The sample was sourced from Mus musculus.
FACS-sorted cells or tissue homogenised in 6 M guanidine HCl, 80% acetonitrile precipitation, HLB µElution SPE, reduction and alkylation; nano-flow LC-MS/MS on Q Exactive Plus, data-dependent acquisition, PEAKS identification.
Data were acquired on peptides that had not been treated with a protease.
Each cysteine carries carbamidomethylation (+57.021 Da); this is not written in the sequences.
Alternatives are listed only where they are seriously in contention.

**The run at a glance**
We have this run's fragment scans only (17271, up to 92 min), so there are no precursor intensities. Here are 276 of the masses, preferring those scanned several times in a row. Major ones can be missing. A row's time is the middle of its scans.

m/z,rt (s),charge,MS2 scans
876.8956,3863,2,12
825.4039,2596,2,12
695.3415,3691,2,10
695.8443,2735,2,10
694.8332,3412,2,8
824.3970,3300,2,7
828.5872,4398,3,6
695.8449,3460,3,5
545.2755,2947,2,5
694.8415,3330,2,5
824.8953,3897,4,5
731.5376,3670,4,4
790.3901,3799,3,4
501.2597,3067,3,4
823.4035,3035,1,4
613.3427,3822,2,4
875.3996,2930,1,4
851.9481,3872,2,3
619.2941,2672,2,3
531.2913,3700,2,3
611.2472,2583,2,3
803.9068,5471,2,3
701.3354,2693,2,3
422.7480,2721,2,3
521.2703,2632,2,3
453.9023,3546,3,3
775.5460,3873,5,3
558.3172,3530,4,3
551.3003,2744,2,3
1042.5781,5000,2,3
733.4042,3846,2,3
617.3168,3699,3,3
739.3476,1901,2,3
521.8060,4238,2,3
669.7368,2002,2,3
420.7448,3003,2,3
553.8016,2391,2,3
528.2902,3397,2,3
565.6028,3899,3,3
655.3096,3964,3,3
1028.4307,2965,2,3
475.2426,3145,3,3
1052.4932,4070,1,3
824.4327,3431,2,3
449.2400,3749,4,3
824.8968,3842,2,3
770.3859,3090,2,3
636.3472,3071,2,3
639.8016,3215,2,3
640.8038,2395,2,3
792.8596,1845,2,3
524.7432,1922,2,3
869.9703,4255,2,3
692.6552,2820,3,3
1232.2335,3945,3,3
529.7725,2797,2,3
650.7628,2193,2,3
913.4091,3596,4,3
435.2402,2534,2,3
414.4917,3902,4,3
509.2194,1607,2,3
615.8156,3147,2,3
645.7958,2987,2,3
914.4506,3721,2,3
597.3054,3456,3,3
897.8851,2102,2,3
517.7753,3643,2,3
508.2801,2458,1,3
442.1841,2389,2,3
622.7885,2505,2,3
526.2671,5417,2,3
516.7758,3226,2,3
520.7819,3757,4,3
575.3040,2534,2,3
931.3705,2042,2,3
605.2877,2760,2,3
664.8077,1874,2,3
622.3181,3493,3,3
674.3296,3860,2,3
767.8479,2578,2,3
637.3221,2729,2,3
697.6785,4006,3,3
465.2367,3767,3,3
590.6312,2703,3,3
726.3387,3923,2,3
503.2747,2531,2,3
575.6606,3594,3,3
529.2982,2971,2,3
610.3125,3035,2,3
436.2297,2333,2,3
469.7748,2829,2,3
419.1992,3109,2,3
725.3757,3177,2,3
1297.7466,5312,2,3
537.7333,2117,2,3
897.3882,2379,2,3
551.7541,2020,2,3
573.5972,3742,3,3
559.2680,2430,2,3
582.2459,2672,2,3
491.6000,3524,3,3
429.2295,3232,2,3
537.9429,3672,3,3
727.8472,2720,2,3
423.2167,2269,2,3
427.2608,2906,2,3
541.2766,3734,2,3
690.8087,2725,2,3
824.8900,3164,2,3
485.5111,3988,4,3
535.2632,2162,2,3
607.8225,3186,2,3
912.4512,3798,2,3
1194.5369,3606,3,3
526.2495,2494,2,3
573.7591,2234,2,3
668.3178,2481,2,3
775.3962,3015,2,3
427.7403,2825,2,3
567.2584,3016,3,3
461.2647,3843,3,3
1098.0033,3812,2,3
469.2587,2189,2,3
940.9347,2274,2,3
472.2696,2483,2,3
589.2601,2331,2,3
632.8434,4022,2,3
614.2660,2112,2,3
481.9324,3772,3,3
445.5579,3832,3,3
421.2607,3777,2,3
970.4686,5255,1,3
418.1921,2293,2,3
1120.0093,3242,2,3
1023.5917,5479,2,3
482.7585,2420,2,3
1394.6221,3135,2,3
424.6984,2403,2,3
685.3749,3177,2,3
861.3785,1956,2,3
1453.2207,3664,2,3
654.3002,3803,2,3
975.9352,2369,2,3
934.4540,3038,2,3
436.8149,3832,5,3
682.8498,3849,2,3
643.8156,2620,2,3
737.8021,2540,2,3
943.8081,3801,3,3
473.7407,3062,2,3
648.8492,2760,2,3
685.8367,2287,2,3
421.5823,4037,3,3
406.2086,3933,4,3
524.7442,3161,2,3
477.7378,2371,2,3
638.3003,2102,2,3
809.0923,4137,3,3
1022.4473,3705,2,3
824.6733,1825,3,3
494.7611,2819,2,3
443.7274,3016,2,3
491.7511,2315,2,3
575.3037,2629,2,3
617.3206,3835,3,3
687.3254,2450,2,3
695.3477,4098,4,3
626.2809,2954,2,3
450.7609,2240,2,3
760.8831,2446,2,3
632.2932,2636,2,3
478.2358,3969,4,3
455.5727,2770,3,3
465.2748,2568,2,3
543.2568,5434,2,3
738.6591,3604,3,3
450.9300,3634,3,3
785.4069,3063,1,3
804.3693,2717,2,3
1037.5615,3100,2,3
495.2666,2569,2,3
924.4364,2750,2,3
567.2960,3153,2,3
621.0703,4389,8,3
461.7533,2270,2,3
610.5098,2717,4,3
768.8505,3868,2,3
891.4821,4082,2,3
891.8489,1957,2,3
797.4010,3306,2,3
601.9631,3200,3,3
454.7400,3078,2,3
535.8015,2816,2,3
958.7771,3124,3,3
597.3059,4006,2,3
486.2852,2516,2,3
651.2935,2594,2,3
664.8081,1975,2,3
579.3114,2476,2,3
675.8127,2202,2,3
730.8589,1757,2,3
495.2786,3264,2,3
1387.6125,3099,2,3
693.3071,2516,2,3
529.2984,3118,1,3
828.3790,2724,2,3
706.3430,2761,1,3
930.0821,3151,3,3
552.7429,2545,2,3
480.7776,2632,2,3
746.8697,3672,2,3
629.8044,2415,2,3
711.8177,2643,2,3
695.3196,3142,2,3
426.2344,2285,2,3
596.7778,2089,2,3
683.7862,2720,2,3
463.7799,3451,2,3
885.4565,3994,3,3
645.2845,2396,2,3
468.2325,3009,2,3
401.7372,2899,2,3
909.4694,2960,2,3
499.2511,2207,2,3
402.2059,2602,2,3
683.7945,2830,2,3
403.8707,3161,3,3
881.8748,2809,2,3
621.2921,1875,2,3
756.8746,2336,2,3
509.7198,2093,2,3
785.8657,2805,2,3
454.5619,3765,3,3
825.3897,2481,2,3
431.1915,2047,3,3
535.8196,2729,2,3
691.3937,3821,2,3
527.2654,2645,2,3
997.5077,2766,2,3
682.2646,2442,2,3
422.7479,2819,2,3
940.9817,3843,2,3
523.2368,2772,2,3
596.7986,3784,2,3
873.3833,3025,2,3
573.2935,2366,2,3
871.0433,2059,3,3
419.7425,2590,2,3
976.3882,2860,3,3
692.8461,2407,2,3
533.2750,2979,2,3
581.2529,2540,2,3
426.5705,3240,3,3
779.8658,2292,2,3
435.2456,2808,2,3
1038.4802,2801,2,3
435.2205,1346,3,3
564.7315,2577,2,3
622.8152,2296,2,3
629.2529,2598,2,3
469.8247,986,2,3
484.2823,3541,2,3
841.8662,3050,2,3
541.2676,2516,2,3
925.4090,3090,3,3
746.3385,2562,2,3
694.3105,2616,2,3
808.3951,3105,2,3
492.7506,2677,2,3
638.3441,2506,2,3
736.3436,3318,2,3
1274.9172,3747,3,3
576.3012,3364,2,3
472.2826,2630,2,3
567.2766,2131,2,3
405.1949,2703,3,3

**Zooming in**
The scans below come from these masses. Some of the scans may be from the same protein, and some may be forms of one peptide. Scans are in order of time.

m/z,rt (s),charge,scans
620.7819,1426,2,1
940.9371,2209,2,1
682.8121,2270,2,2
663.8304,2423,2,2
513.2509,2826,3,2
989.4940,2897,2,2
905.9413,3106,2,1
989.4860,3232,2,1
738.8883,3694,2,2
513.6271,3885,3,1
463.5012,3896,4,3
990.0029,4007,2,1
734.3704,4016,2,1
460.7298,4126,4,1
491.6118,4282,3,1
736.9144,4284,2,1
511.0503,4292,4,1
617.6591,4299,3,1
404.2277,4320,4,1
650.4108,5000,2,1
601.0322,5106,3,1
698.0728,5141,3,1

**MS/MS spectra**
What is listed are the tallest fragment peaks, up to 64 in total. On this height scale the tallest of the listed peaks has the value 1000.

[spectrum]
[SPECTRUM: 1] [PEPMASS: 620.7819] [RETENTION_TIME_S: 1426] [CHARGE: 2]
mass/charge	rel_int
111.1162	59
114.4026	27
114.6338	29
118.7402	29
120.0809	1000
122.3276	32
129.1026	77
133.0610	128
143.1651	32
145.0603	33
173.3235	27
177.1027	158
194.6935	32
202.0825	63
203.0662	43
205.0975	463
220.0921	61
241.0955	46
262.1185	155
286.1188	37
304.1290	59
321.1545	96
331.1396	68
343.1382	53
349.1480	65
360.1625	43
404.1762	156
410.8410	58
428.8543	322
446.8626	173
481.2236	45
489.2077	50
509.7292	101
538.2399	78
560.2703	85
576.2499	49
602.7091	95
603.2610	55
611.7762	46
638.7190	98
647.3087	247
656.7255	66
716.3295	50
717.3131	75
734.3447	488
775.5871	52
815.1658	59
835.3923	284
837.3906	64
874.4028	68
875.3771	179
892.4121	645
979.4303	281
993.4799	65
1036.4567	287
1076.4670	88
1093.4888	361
Best hit: FGGSGTSSRPSSN (0.99)
Assignments: 120.0809: imm F, 892.4121: y_9+, 734.3447: y_7+, 205.0975: b_2+, 1093.4888: y_12+, 1036.4567: y_11+, 835.3923: y_8+, 979.4303: y_10+, 647.3087: y_6+, 875.3771: y_9-NH3+, 177.1027: a_2+, 404.1762: y_4+, 262.1185: b_3+, 133.0610: y_1+, 509.7292: y_11-H2O++, 321.1545: a_4+, 1076.4670: y_12-NH3+, 560.2703: y_5+, 538.2399: y_12-H2O++, 717.3131: y_7-NH3+, 331.1396: b_4-H2O+, 874.4028: y_9-H2O+, 349.1480: b_4+, 837.3906: b_9+, 202.0825: y_2-H2O+, 220.0921: y_2+, 716.3295: y_7-H2O+, 489.2077: b_6-H2O+, 576.2499: b_7-H2O+, 611.7762: precursor-H2O++, 481.2236: y_10-H2O++, 203.0662: y_2-NH3+, 145.0603: int(GS)

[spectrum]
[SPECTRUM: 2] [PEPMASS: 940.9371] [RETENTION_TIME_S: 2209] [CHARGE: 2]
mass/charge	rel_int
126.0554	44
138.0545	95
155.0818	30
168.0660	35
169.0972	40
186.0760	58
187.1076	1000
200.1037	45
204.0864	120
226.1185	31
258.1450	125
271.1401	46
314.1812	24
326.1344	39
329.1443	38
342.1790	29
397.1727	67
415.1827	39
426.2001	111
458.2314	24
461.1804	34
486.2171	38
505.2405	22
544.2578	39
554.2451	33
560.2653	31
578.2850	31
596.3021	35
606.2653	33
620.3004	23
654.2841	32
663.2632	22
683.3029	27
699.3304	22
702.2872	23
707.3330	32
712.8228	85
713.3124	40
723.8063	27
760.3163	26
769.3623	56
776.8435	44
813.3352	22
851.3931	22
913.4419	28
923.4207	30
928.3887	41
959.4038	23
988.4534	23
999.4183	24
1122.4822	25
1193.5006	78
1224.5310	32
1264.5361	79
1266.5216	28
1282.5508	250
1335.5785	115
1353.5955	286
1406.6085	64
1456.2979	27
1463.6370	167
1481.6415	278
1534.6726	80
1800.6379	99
Best hit: SSGPPPPSGSSGSEAAAGAAAPA (0.90)
Assignments: 187.1076: y_2+, 1353.5955: b_16+, 1481.6415: b_18+, 1282.5508: b_15+, 1463.6370: b_18-H2O+, 258.1450: y_3+, 1335.5785: b_16-H2O+, 426.2001: b_5+, 1534.6726: b_19-H2O+, 1264.5361: b_15-H2O+, 1193.5006: b_14-H2O+, 1406.6085: b_17-H2O+, 271.1401: int(AAAG), 200.1037: int(AAG), 169.0972: y_2-H2O+, 329.1443: b_4+, 707.3330: b_8+, 155.0818: int(GP), 620.3004: b_7+, 851.3931: b_10+, 505.2405: b_6-H2O+

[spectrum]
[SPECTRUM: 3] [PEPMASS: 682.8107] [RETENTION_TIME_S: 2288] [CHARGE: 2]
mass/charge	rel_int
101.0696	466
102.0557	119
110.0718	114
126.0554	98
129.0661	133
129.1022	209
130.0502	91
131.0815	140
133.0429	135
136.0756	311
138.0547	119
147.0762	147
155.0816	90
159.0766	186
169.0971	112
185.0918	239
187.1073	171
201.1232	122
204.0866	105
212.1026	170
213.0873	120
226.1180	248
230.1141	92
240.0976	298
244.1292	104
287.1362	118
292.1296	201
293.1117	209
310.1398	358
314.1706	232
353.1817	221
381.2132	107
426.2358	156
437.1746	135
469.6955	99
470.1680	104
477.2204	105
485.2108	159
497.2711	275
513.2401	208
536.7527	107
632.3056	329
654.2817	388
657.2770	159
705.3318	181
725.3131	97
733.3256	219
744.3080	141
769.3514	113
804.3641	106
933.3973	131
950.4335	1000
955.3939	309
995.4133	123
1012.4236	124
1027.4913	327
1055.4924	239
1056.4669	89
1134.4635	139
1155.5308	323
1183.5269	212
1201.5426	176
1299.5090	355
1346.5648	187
Best hit: [-17.0265]-QQLGPNSGEVESH (0.90)
Assignments: 101.0696: imm Q, 955.3939: y_9+, 240.0976: b_2+, 353.1817: b_3+, 212.1026: a_2+, 657.2770: y_6+, 744.3080: y_7+, 1012.4236: y_10+, 995.4133: y_10-NH3+, 110.0718: imm H, 469.6955: y_9-NH3++

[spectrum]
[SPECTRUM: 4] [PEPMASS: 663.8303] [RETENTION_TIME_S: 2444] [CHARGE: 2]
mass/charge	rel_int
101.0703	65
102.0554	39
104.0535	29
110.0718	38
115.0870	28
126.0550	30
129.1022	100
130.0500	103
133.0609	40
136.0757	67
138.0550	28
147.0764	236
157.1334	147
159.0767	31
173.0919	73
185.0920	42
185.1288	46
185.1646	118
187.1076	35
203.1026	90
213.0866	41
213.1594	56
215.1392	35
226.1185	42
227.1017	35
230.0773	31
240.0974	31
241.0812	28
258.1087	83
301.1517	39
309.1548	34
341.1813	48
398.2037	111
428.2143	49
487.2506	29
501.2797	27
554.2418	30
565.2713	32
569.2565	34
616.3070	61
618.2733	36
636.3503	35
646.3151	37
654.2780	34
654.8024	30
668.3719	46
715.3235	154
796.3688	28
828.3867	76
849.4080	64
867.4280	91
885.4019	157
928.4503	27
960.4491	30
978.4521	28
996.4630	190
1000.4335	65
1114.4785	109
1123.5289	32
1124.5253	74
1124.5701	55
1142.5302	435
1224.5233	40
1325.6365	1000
Best hit: ALPDKSPPSSAEQ (0.90)
Assignments: 1142.5302: y_11+, 147.0764: y_1+, 715.3235: y_7+, 157.1334: a_2+, 130.0500: y_1-NH3+, 258.1087: y_2-H2O+, 1124.5253: y_11-H2O+, 101.0703: imm Q, 428.2143: int(PDKS), 341.1813: int(PDK), 185.1288: b_2+, 102.0554: imm E, 618.2733: y_6+, 569.2565: int(PPSSAE)

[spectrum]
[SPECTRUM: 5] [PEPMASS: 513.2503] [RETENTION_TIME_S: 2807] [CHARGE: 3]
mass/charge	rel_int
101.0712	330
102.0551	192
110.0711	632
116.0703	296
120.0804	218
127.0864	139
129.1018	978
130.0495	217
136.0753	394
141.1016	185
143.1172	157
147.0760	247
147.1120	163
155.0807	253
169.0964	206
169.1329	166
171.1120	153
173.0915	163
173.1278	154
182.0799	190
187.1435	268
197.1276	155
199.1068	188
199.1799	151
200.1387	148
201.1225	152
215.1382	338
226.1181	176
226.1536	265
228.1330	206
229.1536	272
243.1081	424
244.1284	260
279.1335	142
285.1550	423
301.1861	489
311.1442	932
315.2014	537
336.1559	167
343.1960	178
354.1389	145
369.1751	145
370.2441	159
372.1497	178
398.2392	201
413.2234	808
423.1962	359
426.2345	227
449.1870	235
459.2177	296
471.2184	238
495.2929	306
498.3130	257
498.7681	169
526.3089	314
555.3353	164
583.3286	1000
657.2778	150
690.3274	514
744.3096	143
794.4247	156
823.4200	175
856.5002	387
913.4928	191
Relative to scan 3, the neutral mass is about 173.12 Da heavier. The peaks in common include scan 3's y_6+ and y_7+. Shifted by that mass: that scan's b_2+ to 413.2234 (b_3+ here), b_3+ to 526.3089 (b_4+ here).
Best hit: RQQLGPNSGEVESH (0.99)
Assignments: 583.3286: b_5+, 413.2234: b_3+, 110.0711: imm H, 243.1081: y_2+, 101.0712: imm Q, 526.3089: b_4+, 498.3130: a_4+, 471.2184: y_4+, 102.0551: imm E, 372.1497: y_3+, 555.3353: a_5+, 794.4247: b_7+, 657.2778: y_6+, 354.1389: y_3-H2O+, 744.3096: y_7+

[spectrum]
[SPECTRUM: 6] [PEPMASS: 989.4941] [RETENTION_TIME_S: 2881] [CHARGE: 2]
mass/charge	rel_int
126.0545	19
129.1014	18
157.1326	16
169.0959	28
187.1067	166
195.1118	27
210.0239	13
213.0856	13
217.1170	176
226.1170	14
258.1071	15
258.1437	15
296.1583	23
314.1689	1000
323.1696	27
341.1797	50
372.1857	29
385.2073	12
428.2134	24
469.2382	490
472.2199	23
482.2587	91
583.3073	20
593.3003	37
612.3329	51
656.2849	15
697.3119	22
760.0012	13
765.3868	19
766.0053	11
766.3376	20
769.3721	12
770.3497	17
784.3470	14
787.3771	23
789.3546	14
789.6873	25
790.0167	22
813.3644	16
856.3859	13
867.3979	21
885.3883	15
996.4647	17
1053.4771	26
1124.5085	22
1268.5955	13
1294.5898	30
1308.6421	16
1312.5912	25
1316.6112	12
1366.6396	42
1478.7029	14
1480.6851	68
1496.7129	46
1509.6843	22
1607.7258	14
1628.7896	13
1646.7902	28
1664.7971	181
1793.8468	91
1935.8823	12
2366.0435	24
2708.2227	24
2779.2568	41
Best hit: ALPDKSPPSSAEQSTPAPPT (0.90)
Assignments: 314.1689: y_3+, 1664.7971: b_17+, 217.1170: y_2+, 1793.8468: y_18+, 482.2587: y_5+, 612.3329: b_6+, 341.1797: int(PDK), 1496.7129: b_15+, 1366.6396: y_14+, 169.0959: int(PA), 1646.7902: b_17-H2O+, 195.1118: int(PP), 428.2134: int(PDKS), 296.1583: y_3-H2O+, 583.3073: y_6+, 157.1326: a_2+, 1308.6421: b_13+, 258.1071: int(EQ), 1478.7029: b_15-H2O+, 213.0856: int(PD), 385.2073: y_4+

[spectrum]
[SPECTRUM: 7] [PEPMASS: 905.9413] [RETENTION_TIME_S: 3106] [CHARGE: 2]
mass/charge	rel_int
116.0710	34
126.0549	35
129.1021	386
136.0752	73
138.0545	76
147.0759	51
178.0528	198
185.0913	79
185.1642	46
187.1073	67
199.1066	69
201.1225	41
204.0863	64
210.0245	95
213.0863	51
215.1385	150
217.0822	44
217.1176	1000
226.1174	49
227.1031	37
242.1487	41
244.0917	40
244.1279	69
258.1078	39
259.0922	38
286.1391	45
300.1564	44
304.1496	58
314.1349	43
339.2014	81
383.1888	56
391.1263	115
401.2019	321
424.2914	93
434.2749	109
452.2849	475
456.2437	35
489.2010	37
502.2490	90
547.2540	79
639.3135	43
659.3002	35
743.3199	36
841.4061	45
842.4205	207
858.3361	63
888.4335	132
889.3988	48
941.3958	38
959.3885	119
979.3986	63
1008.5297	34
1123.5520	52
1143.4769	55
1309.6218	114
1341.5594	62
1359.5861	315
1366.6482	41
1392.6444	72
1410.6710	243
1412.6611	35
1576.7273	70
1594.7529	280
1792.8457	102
Best hit: [-17.0265]-QVKIPSKDEDADTPSPT (0.99)
Assignments: 217.1176: y_2+, 452.2849: b_4+, 401.2019: y_4+, 1359.5861: y_13+, 1594.7529: b_15+, 1410.6710: b_13+, 1309.6218: b_12+, 434.2749: b_4-H2O+, 424.2914: a_4+, 502.2490: y_5+, 339.2014: b_3+, 185.0913: int(PS), 199.1066: y_2-H2O+, 244.1279: int(KD), 304.1496: y_3+, 383.1888: y_4-H2O+, 1123.5520: b_10+, 286.1391: y_3-H2O+, 217.0822: int(DT), 314.1349: int(DTP), 1008.5297: b_9+

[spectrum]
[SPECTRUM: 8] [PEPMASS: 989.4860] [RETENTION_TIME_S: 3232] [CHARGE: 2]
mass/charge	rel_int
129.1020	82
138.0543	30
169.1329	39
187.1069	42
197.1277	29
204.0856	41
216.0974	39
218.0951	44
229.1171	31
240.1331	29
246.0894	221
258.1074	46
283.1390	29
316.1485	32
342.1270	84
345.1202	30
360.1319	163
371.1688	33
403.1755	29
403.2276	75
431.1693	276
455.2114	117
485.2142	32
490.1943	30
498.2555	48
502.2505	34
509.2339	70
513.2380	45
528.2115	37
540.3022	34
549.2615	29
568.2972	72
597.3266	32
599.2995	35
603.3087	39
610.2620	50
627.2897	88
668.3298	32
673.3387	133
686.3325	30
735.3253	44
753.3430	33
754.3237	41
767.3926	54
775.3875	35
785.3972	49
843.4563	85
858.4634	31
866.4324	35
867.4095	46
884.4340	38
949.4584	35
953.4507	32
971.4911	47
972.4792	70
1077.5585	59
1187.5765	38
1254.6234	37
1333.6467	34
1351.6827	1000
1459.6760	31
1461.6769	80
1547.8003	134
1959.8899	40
Best hit: NMNAPVPPANEPETLKQQ (0.90)
Assignments: 1351.6827: y_12+, 431.1693: b_4+, 246.0894: b_2+, 360.1319: b_3+, 1547.8003: y_14+, 627.2897: b_6+, 843.4563: y_7+, 403.2276: y_3+, 509.2339: int(PPANE), 610.2620: b_6-NH3+, 258.1074: y_2-NH3+, 218.0951: a_2+, 169.1329: int(PV-CO), 1254.6234: y_11+, 403.1755: a_4+, 197.1277: int(PV), 283.1390: int(NAP)

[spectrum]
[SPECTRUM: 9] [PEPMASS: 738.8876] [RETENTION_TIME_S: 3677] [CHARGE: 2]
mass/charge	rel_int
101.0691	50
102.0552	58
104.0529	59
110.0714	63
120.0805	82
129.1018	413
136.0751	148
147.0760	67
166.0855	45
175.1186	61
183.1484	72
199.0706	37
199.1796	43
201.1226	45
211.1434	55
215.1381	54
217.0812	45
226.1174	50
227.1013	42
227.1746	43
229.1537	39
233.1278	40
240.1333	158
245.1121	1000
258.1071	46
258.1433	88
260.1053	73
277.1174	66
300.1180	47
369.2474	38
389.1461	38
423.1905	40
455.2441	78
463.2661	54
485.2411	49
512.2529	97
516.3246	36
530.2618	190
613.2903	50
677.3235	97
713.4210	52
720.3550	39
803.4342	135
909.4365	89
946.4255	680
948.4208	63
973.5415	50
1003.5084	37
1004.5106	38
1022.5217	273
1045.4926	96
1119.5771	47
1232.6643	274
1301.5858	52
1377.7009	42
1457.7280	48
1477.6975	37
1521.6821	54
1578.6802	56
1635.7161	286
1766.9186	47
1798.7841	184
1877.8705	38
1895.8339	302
Best hit: KGSPDQPQALPLPE (0.90)
Assignments: 245.1121: y_2+, 1232.6643: b_12+, 1022.5217: b_10+, 909.4365: b_9+, 455.2441: y_4+, 102.0552: imm E, 101.0691: imm Q, 613.2903: b_6+, 485.2411: b_5+, 300.1180: int(SPD), 1119.5771: b_11+, 227.1013: y_2-H2O+, 1004.5106: b_10-H2O+

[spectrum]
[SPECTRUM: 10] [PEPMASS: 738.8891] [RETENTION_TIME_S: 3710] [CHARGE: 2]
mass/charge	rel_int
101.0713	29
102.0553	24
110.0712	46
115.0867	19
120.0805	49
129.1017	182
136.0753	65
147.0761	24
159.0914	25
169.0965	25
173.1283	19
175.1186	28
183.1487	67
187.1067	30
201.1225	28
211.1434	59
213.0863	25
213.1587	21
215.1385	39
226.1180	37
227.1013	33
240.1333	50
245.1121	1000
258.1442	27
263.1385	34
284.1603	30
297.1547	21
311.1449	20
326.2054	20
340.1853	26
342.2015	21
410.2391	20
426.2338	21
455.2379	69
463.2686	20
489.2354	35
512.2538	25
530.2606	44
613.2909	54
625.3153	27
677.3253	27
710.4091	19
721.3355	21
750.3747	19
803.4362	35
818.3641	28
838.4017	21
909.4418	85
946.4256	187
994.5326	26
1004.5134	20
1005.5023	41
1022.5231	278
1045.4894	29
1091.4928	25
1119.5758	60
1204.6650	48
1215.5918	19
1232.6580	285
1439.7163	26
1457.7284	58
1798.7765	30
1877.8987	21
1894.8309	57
The same precursor as scan 9. Recurring here: scan 9's b_6+, b_9+, b_10+, b_11+, b_12+ and y_2+.
Best hit: KGSPDQPQALPLPE (0.90)
Assignments: 245.1121: y_2+, 1232.6580: b_12+, 1022.5231: b_10+, 909.4418: b_9+, 183.1487: int(LP-CO), 1119.5758: b_11+, 211.1434: int(LP), 613.2909: b_6+, 1204.6650: a_12+, 1005.5023: b_10-NH3+, 226.1180: int(QP), 227.1013: y_2-H2O+, 101.0713: imm Q, 340.1853: y_3-H2O+, 994.5326: a_10+, 213.0863: int(PD), 169.0965: b_2-NH3+, 102.0553: imm E, 297.1547: int(PQA), 838.4017: b_8+, 1004.5134: b_10-H2O+, 410.2391: int(PQAL)

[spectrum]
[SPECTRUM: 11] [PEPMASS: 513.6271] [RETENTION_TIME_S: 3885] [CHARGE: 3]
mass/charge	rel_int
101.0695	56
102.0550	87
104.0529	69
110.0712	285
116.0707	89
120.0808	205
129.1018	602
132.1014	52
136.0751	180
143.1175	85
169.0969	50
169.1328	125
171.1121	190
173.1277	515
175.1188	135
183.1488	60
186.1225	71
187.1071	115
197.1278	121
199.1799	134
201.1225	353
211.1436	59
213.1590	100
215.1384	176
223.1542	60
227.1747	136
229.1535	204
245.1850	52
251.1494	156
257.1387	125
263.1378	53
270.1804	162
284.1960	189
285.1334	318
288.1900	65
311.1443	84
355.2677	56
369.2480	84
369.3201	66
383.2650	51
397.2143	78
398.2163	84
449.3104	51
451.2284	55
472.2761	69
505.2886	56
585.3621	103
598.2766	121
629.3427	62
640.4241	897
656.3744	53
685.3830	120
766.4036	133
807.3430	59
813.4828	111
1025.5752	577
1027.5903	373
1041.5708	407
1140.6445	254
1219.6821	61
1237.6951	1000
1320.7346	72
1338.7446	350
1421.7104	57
Best hit: SLTPVAQSDPLVRR (0.90)
Assignments: 1237.6951: y_11+, 640.4241: y_5+, 173.1277: a_2+, 1041.5708: y_9+, 201.1225: b_2+, 1338.7446: y_12+, 1140.6445: y_10+, 175.1188: y_1+, 766.4036: b_8-H2O+, 598.2766: int(PVAQSD), 1320.7346: y_12-H2O+, 1219.6821: y_11-H2O+, 101.0695: imm Q

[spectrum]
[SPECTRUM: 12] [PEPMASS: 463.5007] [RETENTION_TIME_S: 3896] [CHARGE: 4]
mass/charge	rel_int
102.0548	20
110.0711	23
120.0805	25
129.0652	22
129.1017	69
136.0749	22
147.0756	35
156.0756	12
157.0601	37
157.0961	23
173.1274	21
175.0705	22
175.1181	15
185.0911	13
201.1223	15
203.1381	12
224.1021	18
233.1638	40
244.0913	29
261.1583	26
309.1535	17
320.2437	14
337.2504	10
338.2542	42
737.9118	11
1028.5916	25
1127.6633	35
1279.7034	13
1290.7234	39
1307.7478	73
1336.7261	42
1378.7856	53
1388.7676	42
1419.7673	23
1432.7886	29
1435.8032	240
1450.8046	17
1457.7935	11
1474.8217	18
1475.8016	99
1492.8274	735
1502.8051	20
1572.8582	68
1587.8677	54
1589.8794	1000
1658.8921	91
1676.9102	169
Best hit: SSSPGGAYVTRSSAVRLR (0.90)
Assignments: 1589.8794: y_15+, 1492.8274: y_14+, 1435.8032: y_13+, 1676.9102: y_16+, 1475.8016: y_14-NH3+, 1307.7478: y_11+, 1572.8582: y_15-NH3+, 1378.7856: y_12+, 1290.7234: y_11-NH3+, 157.0601: b_2-H2O+, 147.0756: a_2+, 1127.6633: y_10-NH3+, 244.0913: b_3-H2O+, 1028.5916: y_9-NH3+, 157.0961: int(SP-CO), 175.0705: b_2+, 136.0749: imm Y, 129.0652: int(GA), 173.1274: int(VT-CO), 1474.8217: y_14-H2O+, 175.1181: y_1+, 201.1223: int(VT), 185.0911: int(SP), 737.9118: y_14-H2O++

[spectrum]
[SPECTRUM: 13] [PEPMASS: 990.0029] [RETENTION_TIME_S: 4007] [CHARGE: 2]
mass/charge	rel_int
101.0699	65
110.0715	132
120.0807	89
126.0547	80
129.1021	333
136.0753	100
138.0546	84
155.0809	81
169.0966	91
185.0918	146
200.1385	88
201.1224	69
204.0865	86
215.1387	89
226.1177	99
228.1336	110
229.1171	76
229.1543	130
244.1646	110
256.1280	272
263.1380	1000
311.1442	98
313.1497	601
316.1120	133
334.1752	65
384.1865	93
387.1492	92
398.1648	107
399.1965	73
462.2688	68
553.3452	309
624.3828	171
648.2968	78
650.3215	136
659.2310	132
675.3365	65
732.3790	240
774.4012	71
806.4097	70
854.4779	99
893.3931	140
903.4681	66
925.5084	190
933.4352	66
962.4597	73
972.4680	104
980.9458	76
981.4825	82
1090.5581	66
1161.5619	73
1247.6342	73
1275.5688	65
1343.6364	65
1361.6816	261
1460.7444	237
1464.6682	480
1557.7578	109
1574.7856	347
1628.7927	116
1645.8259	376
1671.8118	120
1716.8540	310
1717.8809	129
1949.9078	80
Best hit: [-17.0265]-QAGTSKPLHSSGINVNAAPF (0.90)
Assignments: 263.1380: y_2+, 1645.8259: b_17+, 1574.7856: b_16+, 1716.8540: b_18+, 1361.6816: b_14+, 1460.7444: b_15+, 110.0715: imm H, 1628.7927: b_17-NH3+, 1557.7578: b_16-NH3+, 972.4680: y_10-NH3+, 120.0807: imm F, 981.4825: precursor-NH3++, 155.0809: a_2+, 399.1965: int(NVNA), 1247.6342: b_13+, 903.4681: b_9+, 334.1752: y_3+, 101.0699: imm Q

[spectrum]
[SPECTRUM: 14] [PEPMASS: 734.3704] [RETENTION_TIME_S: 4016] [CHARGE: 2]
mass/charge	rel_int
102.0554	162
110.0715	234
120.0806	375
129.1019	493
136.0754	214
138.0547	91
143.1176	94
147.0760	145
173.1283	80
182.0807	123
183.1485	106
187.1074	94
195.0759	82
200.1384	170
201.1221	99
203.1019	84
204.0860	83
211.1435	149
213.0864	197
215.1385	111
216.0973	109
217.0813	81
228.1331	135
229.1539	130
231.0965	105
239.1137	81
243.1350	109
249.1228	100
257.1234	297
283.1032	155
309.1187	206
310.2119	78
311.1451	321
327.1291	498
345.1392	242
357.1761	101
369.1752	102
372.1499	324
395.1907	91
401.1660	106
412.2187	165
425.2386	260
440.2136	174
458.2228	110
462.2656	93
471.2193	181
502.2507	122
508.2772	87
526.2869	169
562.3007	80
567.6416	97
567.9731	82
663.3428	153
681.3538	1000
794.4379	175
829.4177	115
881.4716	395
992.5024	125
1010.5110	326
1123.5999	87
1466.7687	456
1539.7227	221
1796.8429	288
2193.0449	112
Best hit: ETNLESLPLVDTH (0.99)
Assignments: 681.3538: y_6+, 327.1291: b_3-H2O+, 881.4716: y_8+, 1010.5110: y_9+, 372.1499: y_3+, 257.1234: y_2+, 425.2386: int(PLVD), 345.1392: b_3+, 110.0715: imm H, 213.0864: b_2-H2O+, 471.2193: y_4+, 794.4379: y_7+, 440.2136: b_4-H2O+, 200.1384: int(NL-CO), 526.2869: int(PLVDT), 102.0554: a_1+, 663.3428: y_6-H2O+, 211.1435: int(LP), 228.1331: int(NL), 992.5024: y_9-H2O+, 215.1385: int(LE-CO), 458.2228: b_4+, 216.0973: int(TN), 243.1350: int(LE), 183.1485: int(LP-CO), 231.0965: b_2+, 357.1761: int(NLE), 201.1221: int(SL), 1123.5999: y_10+, 203.1019: a_2+, 217.0813: int(ES), 239.1137: y_2-H2O+, 173.1283: int(SL-CO), 562.3007: y_10++, 310.2119: int(PLV)

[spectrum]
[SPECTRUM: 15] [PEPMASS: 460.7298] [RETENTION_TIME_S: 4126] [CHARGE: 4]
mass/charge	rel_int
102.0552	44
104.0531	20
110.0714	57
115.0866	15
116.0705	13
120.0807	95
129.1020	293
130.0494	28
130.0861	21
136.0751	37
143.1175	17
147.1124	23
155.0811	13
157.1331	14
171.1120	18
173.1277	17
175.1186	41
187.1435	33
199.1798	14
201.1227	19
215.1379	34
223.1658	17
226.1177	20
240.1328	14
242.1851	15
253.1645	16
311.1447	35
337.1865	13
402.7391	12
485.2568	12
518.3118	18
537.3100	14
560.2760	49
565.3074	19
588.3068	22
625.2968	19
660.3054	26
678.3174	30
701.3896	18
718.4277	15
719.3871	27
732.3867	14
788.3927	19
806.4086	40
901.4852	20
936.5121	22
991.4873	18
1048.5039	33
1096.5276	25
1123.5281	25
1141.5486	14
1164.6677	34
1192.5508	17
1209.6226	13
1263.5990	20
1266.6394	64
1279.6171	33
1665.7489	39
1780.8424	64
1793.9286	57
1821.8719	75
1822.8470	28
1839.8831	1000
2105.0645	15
Best hit: RRMFGGSGTSSRPSSNR (0.90)
Assignments: 1839.8831: precursor+, 120.0807: imm F, 560.2760: y_5+, 175.1186: y_1+, 1048.5039: y_10+, 104.0531: imm M, 1263.5990: b_12-NH3+, 625.2968: y_13++, 991.4873: y_9+, 1192.5508: y_12+

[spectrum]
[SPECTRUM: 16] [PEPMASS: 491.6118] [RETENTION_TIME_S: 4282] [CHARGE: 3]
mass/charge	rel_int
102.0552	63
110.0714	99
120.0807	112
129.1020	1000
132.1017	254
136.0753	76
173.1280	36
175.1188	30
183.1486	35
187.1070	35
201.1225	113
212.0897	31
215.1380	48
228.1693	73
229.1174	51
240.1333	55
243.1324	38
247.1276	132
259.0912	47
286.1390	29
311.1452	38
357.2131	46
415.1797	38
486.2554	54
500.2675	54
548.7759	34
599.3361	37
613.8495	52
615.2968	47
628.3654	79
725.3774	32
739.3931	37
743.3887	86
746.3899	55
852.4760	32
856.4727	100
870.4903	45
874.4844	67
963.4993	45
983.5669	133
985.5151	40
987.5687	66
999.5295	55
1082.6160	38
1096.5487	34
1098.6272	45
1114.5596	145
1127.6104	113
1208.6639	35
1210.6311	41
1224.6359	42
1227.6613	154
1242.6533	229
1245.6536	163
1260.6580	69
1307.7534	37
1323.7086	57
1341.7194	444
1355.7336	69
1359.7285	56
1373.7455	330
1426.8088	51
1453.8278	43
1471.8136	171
Best hit: VKEEIKKELEDL (0.99)
Assignments: 1341.7194: b_11+, 1373.7455: y_11+, 132.1017: y_1+, 1245.6536: y_10+, 247.1276: y_2+, 856.4727: y_7-H2O+, 228.1693: b_2+, 1355.7336: y_11-H2O+, 874.4844: y_7+, 987.5687: y_8+, 102.0552: imm E, 1323.7086: b_11-H2O+, 746.3899: y_6+, 486.2554: b_4+, 500.2675: int(KEEI), 613.8495: b_10++, 229.1174: y_2-H2O+, 357.2131: b_3+, 599.3361: b_5+

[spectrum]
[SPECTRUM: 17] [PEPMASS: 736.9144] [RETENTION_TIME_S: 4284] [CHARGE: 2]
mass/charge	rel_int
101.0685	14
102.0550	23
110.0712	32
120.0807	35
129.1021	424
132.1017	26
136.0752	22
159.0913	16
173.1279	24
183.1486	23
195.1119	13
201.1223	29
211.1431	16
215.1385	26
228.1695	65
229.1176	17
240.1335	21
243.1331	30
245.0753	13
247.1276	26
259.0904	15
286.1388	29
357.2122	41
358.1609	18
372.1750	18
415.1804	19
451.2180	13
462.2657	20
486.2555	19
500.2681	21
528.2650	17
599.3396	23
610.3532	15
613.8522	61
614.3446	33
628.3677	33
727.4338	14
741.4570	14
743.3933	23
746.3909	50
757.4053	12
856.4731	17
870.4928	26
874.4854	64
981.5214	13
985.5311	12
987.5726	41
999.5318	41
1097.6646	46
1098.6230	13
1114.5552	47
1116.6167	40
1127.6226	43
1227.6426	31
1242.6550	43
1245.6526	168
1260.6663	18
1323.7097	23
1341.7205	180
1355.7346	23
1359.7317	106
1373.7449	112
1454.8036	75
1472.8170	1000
The same neutral mass as scan 16, in a different charge state and at about the same time. Recurring here: that scan's b_11+, y_1+, y_2+, y_6+, y_7+, y_8+, y_10+ and y_11+.
Best hit: VKEEIKKELEDL (0.99)
Assignments: 1472.8170: precursor+, 1341.7205: b_11+, 1245.6526: y_10+, 1373.7449: y_11+, 228.1695: b_2+, 874.4854: y_7+, 613.8522: b_10++, 746.3909: y_6+, 1097.6646: b_9+, 987.5726: y_8+, 357.2122: b_3+, 1116.6167: y_9+, 1227.6426: y_10-H2O+, 132.1017: y_1+, 247.1276: y_2+, 1355.7346: y_11-H2O+, 1323.7097: b_11-H2O+, 599.3396: b_5+, 102.0550: imm E, 500.2681: int(KEEI), 486.2555: b_4+, 372.1750: int(EEI), 358.1609: y_3-H2O+, 856.4731: y_7-H2O+, 229.1176: y_2-H2O+, 211.1431: b_2-NH3+, 727.4338: b_6+

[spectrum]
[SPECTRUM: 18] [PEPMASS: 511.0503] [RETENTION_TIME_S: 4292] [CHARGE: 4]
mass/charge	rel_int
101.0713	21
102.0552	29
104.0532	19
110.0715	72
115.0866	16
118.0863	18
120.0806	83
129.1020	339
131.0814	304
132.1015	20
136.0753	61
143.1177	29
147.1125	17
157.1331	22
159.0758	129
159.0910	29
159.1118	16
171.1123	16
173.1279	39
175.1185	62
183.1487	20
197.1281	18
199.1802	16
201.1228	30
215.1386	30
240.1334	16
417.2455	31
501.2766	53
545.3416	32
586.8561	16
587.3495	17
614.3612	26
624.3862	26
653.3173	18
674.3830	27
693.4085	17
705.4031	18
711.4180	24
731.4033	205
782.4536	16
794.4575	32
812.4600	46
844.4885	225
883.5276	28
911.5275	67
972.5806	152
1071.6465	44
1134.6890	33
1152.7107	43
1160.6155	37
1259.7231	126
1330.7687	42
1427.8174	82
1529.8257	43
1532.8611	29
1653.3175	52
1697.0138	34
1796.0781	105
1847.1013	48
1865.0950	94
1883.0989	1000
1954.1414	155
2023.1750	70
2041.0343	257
Best hit: SASVRLPASTVKLGEKLER (0.99)
Assignments: 1883.0989: y_17+, 131.0814: a_2+, 844.4885: y_7+, 731.4033: y_6+, 1954.1414: y_18+, 972.5806: y_8+, 159.0758: b_2+, 1259.7231: y_11+, 1796.0781: y_16+, 1865.0950: y_17-H2O+, 1427.8174: y_13+, 175.1185: y_1+, 501.2766: b_5+, 1071.6465: y_9+, 1330.7687: y_12+, 173.1279: int(TV-CO), 1697.0138: y_15+, 545.3416: y_4+, 417.2455: y_3+, 201.1228: int(TV), 143.1177: int(LG-CO), 102.0552: imm E, 674.3830: y_5+, 614.3612: b_6+, 711.4180: b_7+, 705.4031: y_13-H2O++, 693.4085: b_7-H2O+, 586.8561: y_10++, 171.1123: int(LG), 782.4536: b_8+

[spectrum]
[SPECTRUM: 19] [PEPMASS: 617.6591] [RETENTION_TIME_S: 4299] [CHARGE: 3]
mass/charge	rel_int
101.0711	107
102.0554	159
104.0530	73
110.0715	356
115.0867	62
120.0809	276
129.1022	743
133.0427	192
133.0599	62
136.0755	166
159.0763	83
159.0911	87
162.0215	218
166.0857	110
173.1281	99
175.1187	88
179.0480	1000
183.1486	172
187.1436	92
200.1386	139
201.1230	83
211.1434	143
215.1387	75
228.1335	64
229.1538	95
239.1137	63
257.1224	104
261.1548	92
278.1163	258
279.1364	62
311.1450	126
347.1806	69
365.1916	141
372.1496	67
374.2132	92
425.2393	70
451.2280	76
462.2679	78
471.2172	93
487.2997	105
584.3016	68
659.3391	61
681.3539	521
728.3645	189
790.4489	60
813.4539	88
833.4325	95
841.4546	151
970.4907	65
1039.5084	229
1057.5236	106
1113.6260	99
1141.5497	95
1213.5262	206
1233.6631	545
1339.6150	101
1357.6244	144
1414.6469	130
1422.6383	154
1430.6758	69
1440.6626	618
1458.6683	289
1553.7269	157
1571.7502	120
Against scan 14, this peptide measures about 383.23 Da heavier. Recurring here: that scan's y_2+, y_3+, y_4+ and y_6+. Moved by the same mass: that scan's b_3+ to 728.3645 (b_6+ here), b_4+ to 841.4546 (b_7+ here).
Best hit: NLRETNLESLPLVDTH (0.99)
Assignments: 681.3539: y_6+, 110.0715: imm H, 1039.5084: b_9-H2O+, 728.3645: b_6+, 102.0554: imm E, 841.4546: b_7+, 200.1386: a_2+, 1057.5236: b_9+, 257.1224: y_2+, 471.2172: y_4+, 813.4539: a_7+, 425.2393: int(PLVD), 584.3016: y_5+, 372.1496: y_3+, 970.4907: b_8+, 228.1335: b_2+, 239.1137: y_2-H2O+

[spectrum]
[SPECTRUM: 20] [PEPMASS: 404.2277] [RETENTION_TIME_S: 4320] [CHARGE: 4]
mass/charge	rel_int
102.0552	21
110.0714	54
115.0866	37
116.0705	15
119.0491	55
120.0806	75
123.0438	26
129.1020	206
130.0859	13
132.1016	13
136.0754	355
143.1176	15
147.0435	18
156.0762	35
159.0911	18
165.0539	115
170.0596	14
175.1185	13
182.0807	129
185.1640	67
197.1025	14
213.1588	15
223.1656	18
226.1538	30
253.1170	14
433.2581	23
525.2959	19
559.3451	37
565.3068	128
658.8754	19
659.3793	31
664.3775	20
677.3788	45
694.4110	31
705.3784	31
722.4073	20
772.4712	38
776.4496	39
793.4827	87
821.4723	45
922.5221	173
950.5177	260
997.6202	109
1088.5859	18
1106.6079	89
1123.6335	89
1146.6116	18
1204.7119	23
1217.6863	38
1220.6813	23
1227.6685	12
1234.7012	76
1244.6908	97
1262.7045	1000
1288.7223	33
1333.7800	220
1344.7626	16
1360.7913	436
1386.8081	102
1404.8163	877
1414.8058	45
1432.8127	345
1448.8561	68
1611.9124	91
Best hit: VFRRYVEVGRVAY (0.99)
Assignments: 1262.7045: b_10+, 1404.8163: a_12+, 136.0754: imm Y, 1432.8127: b_12+, 950.5177: b_7+, 922.5221: a_7+, 182.0807: y_1+, 565.3068: y_5+, 1244.6908: b_10-H2O+, 1106.6079: b_9+, 793.4827: a_6+, 120.0806: imm F, 1414.8058: b_12-H2O+, 821.4723: b_6+, 559.3451: b_4+, 694.4110: a_5+, 705.3784: b_5-NH3+, 102.0552: imm E, 664.3775: y_6+, 722.4073: b_5+, 525.2959: b_8++, 253.1170: y_2+

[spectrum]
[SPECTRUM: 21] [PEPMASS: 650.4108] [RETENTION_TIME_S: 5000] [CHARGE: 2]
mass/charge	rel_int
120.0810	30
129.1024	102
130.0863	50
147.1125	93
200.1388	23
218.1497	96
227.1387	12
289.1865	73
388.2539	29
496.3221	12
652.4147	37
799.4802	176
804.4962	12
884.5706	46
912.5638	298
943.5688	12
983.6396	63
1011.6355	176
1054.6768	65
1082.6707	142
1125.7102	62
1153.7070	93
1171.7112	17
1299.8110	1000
Best hit: [+42.0106]-ALLRGVFIVAAK (0.99)
Assignments: 1299.8110: precursor+, 912.5638: b_8+, 1011.6355: b_9+, 799.4802: b_7+, 1082.6707: b_10+, 129.1024: y_1-H2O+, 218.1497: y_2+, 1153.7070: b_11+, 147.1125: y_1+, 289.1865: y_3+, 1054.6768: a_10+, 983.6396: a_9+, 1125.7102: a_11+, 130.0863: y_1-NH3+, 884.5706: a_8+, 652.4147: b_6+, 120.0810: imm F, 388.2539: y_4+, 200.1388: y_2-H2O+, 496.3221: b_4+, 227.1387: b_2+, 804.4962: y_8+, 943.5688: y_9-NH3+

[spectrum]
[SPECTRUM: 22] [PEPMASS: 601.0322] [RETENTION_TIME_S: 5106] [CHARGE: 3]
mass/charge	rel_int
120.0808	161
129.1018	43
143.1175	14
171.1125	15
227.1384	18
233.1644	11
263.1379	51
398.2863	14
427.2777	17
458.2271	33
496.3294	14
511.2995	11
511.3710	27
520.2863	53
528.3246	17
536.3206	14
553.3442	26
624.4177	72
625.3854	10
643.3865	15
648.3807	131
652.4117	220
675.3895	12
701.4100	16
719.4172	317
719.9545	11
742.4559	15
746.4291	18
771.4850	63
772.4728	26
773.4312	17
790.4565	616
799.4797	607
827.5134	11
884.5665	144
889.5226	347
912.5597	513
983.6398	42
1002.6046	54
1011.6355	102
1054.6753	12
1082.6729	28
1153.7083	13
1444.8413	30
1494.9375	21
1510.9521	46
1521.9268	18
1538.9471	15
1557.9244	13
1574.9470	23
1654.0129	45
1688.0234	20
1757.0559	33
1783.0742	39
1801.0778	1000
Against scan 21, the neutral mass is about 501.27 Da heavier. Recurring here: scan 21's b_2+, b_6+, b_7+, b_8+, b_9+, b_10+ and b_11+. Shifted by that mass: that scan's y_1+ to 648.3807 (y_5+ here), y_2+ to 719.4172 (y_6+ here), y_3+ to 790.4565 (y_7+ here), y_4+ to 889.5226 (y_8+ here).
Best hit: [+42.0106]-ALLRGVFIVAAKRTPF (0.99)
Assignments: 1801.0778: precursor+, 790.4565: y_7+, 799.4797: b_7+, 912.5597: b_8+, 889.5226: y_8+, 719.4172: y_6+, 652.4117: b_6+, 120.0808: imm F, 884.5665: a_8+, 648.3807: y_5+, 1011.6355: b_9+, 624.4177: a_6+, 771.4850: a_7+, 1002.6046: y_9+, 520.2863: y_4+, 263.1379: y_2+, 1510.9521: a_14+, 983.6398: a_9+, 1444.8413: y_13-NH3+, 1082.6729: b_10+, 553.3442: b_5+, 1574.9470: y_14+, 1688.0234: y_15+, 1521.9268: b_14-NH3+, 227.1384: b_2+, 773.4312: y_7-NH3+, 427.2777: int(AAKR), 701.4100: y_6-H2O+, 1538.9471: b_14+, 171.1125: int(VA), 143.1175: int(VA-CO), 536.3206: b_5-NH3+, 1557.9244: y_14-NH3+, 1153.7083: b_11+, 1054.6753: a_10+

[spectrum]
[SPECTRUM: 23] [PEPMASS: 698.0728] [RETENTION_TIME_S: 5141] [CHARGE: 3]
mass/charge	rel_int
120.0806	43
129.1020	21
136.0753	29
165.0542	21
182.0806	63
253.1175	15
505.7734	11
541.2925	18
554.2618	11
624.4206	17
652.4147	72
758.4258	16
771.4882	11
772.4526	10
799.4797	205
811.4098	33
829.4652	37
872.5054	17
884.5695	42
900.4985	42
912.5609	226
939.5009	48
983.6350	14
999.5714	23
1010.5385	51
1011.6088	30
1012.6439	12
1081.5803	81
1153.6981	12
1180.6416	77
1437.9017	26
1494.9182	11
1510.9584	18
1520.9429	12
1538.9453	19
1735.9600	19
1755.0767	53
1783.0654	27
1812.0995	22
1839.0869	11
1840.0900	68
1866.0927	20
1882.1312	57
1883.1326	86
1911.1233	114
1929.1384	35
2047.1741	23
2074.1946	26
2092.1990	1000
Relative to scan 22, the neutral mass is about 291.12 Da heavier. Recurring here: that scan's b_6+, b_7+, b_8+, b_11+ and b_14+. Shifted by that mass: that scan's y_2+ to 554.2618 (y_5+ here), y_4+ to 811.4098 (y_7+ here), y_5+ to 939.5009 (y_8+ here), y_6+ to 1010.5385 (y_9+ here), y_7+ to 1081.5803 (y_10+ here).
Best hit: [+42.0106]-ALLRGVFIVAAKRTPFGAY (0.99)
Assignments: 2092.1990: precursor+, 912.5609: b_8+, 799.4797: b_7+, 1911.1233: b_18+, 1883.1326: a_18+, 1081.5803: y_10+, 1180.6416: y_11+, 652.4147: b_6+, 1840.0900: b_17+, 182.0806: y_1+, 1755.0767: a_16+, 1010.5385: y_9+, 939.5009: y_8+, 120.0806: imm F, 884.5695: a_8+, 811.4098: y_7+, 136.0753: imm Y, 1783.0654: b_16+, 1437.9017: b_13+, 1812.0995: a_17+, 1538.9453: b_14+, 1735.9600: y_16-NH3+, 1510.9584: a_14+, 541.2925: y_10++, 624.4206: a_6+, 253.1175: y_2+, 1153.6981: b_11+, 1520.9429: b_14-H2O+, 771.4882: a_7+, 505.7734: y_9++, 554.2618: y_5+

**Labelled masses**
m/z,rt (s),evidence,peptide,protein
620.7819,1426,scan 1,FGGSGTSSRPSSN,Vim
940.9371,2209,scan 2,SSGPPPPSGSSGSEAAAGAAAPA,Caprin1
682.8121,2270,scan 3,[-17.0265]-QQLGPNSGEVESH,Apoa4
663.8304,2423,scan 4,ALPDKSPPSSAEQ,Lad1
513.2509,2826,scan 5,RQQLGPNSGEVESH,Apoa4
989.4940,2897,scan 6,ALPDKSPPSSAEQSTPAPPT,Lad1
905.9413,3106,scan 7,[-17.0265]-QVKIPSKDEDADTPSPT,Lad1
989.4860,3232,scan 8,NMNAPVPPANEPETLKQQ,Caprin1
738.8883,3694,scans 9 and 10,KGSPDQPQALPLPE,Apoa4
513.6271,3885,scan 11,SLTPVAQSDPLVRR,Caprin1
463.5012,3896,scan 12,SSSPGGAYVTRSSAVRLR,Vim
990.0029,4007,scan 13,[-17.0265]-QAGTSKPLHSSGINVNAAPF,Caprin1
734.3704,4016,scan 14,ETNLESLPLVDTH,Vim
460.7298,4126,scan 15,RRMFGGSGTSSRPSSNR,Vim
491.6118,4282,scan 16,VKEEIKKELEDL,Apoa4
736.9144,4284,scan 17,VKEEIKKELEDL,Apoa4
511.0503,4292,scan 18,SASVRLPASTVKLGEKLER,Lad1
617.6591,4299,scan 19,NLRETNLESLPLVDTH,Vim
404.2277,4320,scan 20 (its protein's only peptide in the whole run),VFRRYVEVGRVAY,Rpl14 (rests on one peptide)
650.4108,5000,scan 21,[+42.0106]-ALLRGVFIVAAK,Acaa2
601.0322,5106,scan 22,[+42.0106]-ALLRGVFIVAAKRTPF,Acaa2
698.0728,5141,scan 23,[+42.0106]-ALLRGVFIVAAKRTPFGAY,Acaa2

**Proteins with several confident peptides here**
- Scans 1, 12, 14, 15 and 19: 5 peptides of Vimentin (Vim, P20152). These scans cover residues 12-28, 54-71 and 422-437 of its 466 residues.
- Scans 2, 8, 11 and 13: 4 peptides of Caprin-1 (Caprin1, Q60865). These scans cover residues 14-36, 341-354, 492-511 and 519-536 of its 707 residues.
- Scans 3, 5, 9, 10, 16 and 17: 4 peptides of Apolipoprotein A-IV (Apoa4, P06728). These scans cover residues 98-109, 326-339 and 361-374 of its 395 residues.
- Scans 4, 6, 7 and 18: 4 peptides of Ladinin-1 (Lad1, P57016). These scans cover residues 323-342, 353-369 and 403-421 of its 528 residues.
- Scans 21, 22 and 23: 3 peptides of 3-ketoacyl-CoA thiolase, mitochondrial (Acaa2, Q8BWT1). These scans cover residues 2-20 of its 397 residues.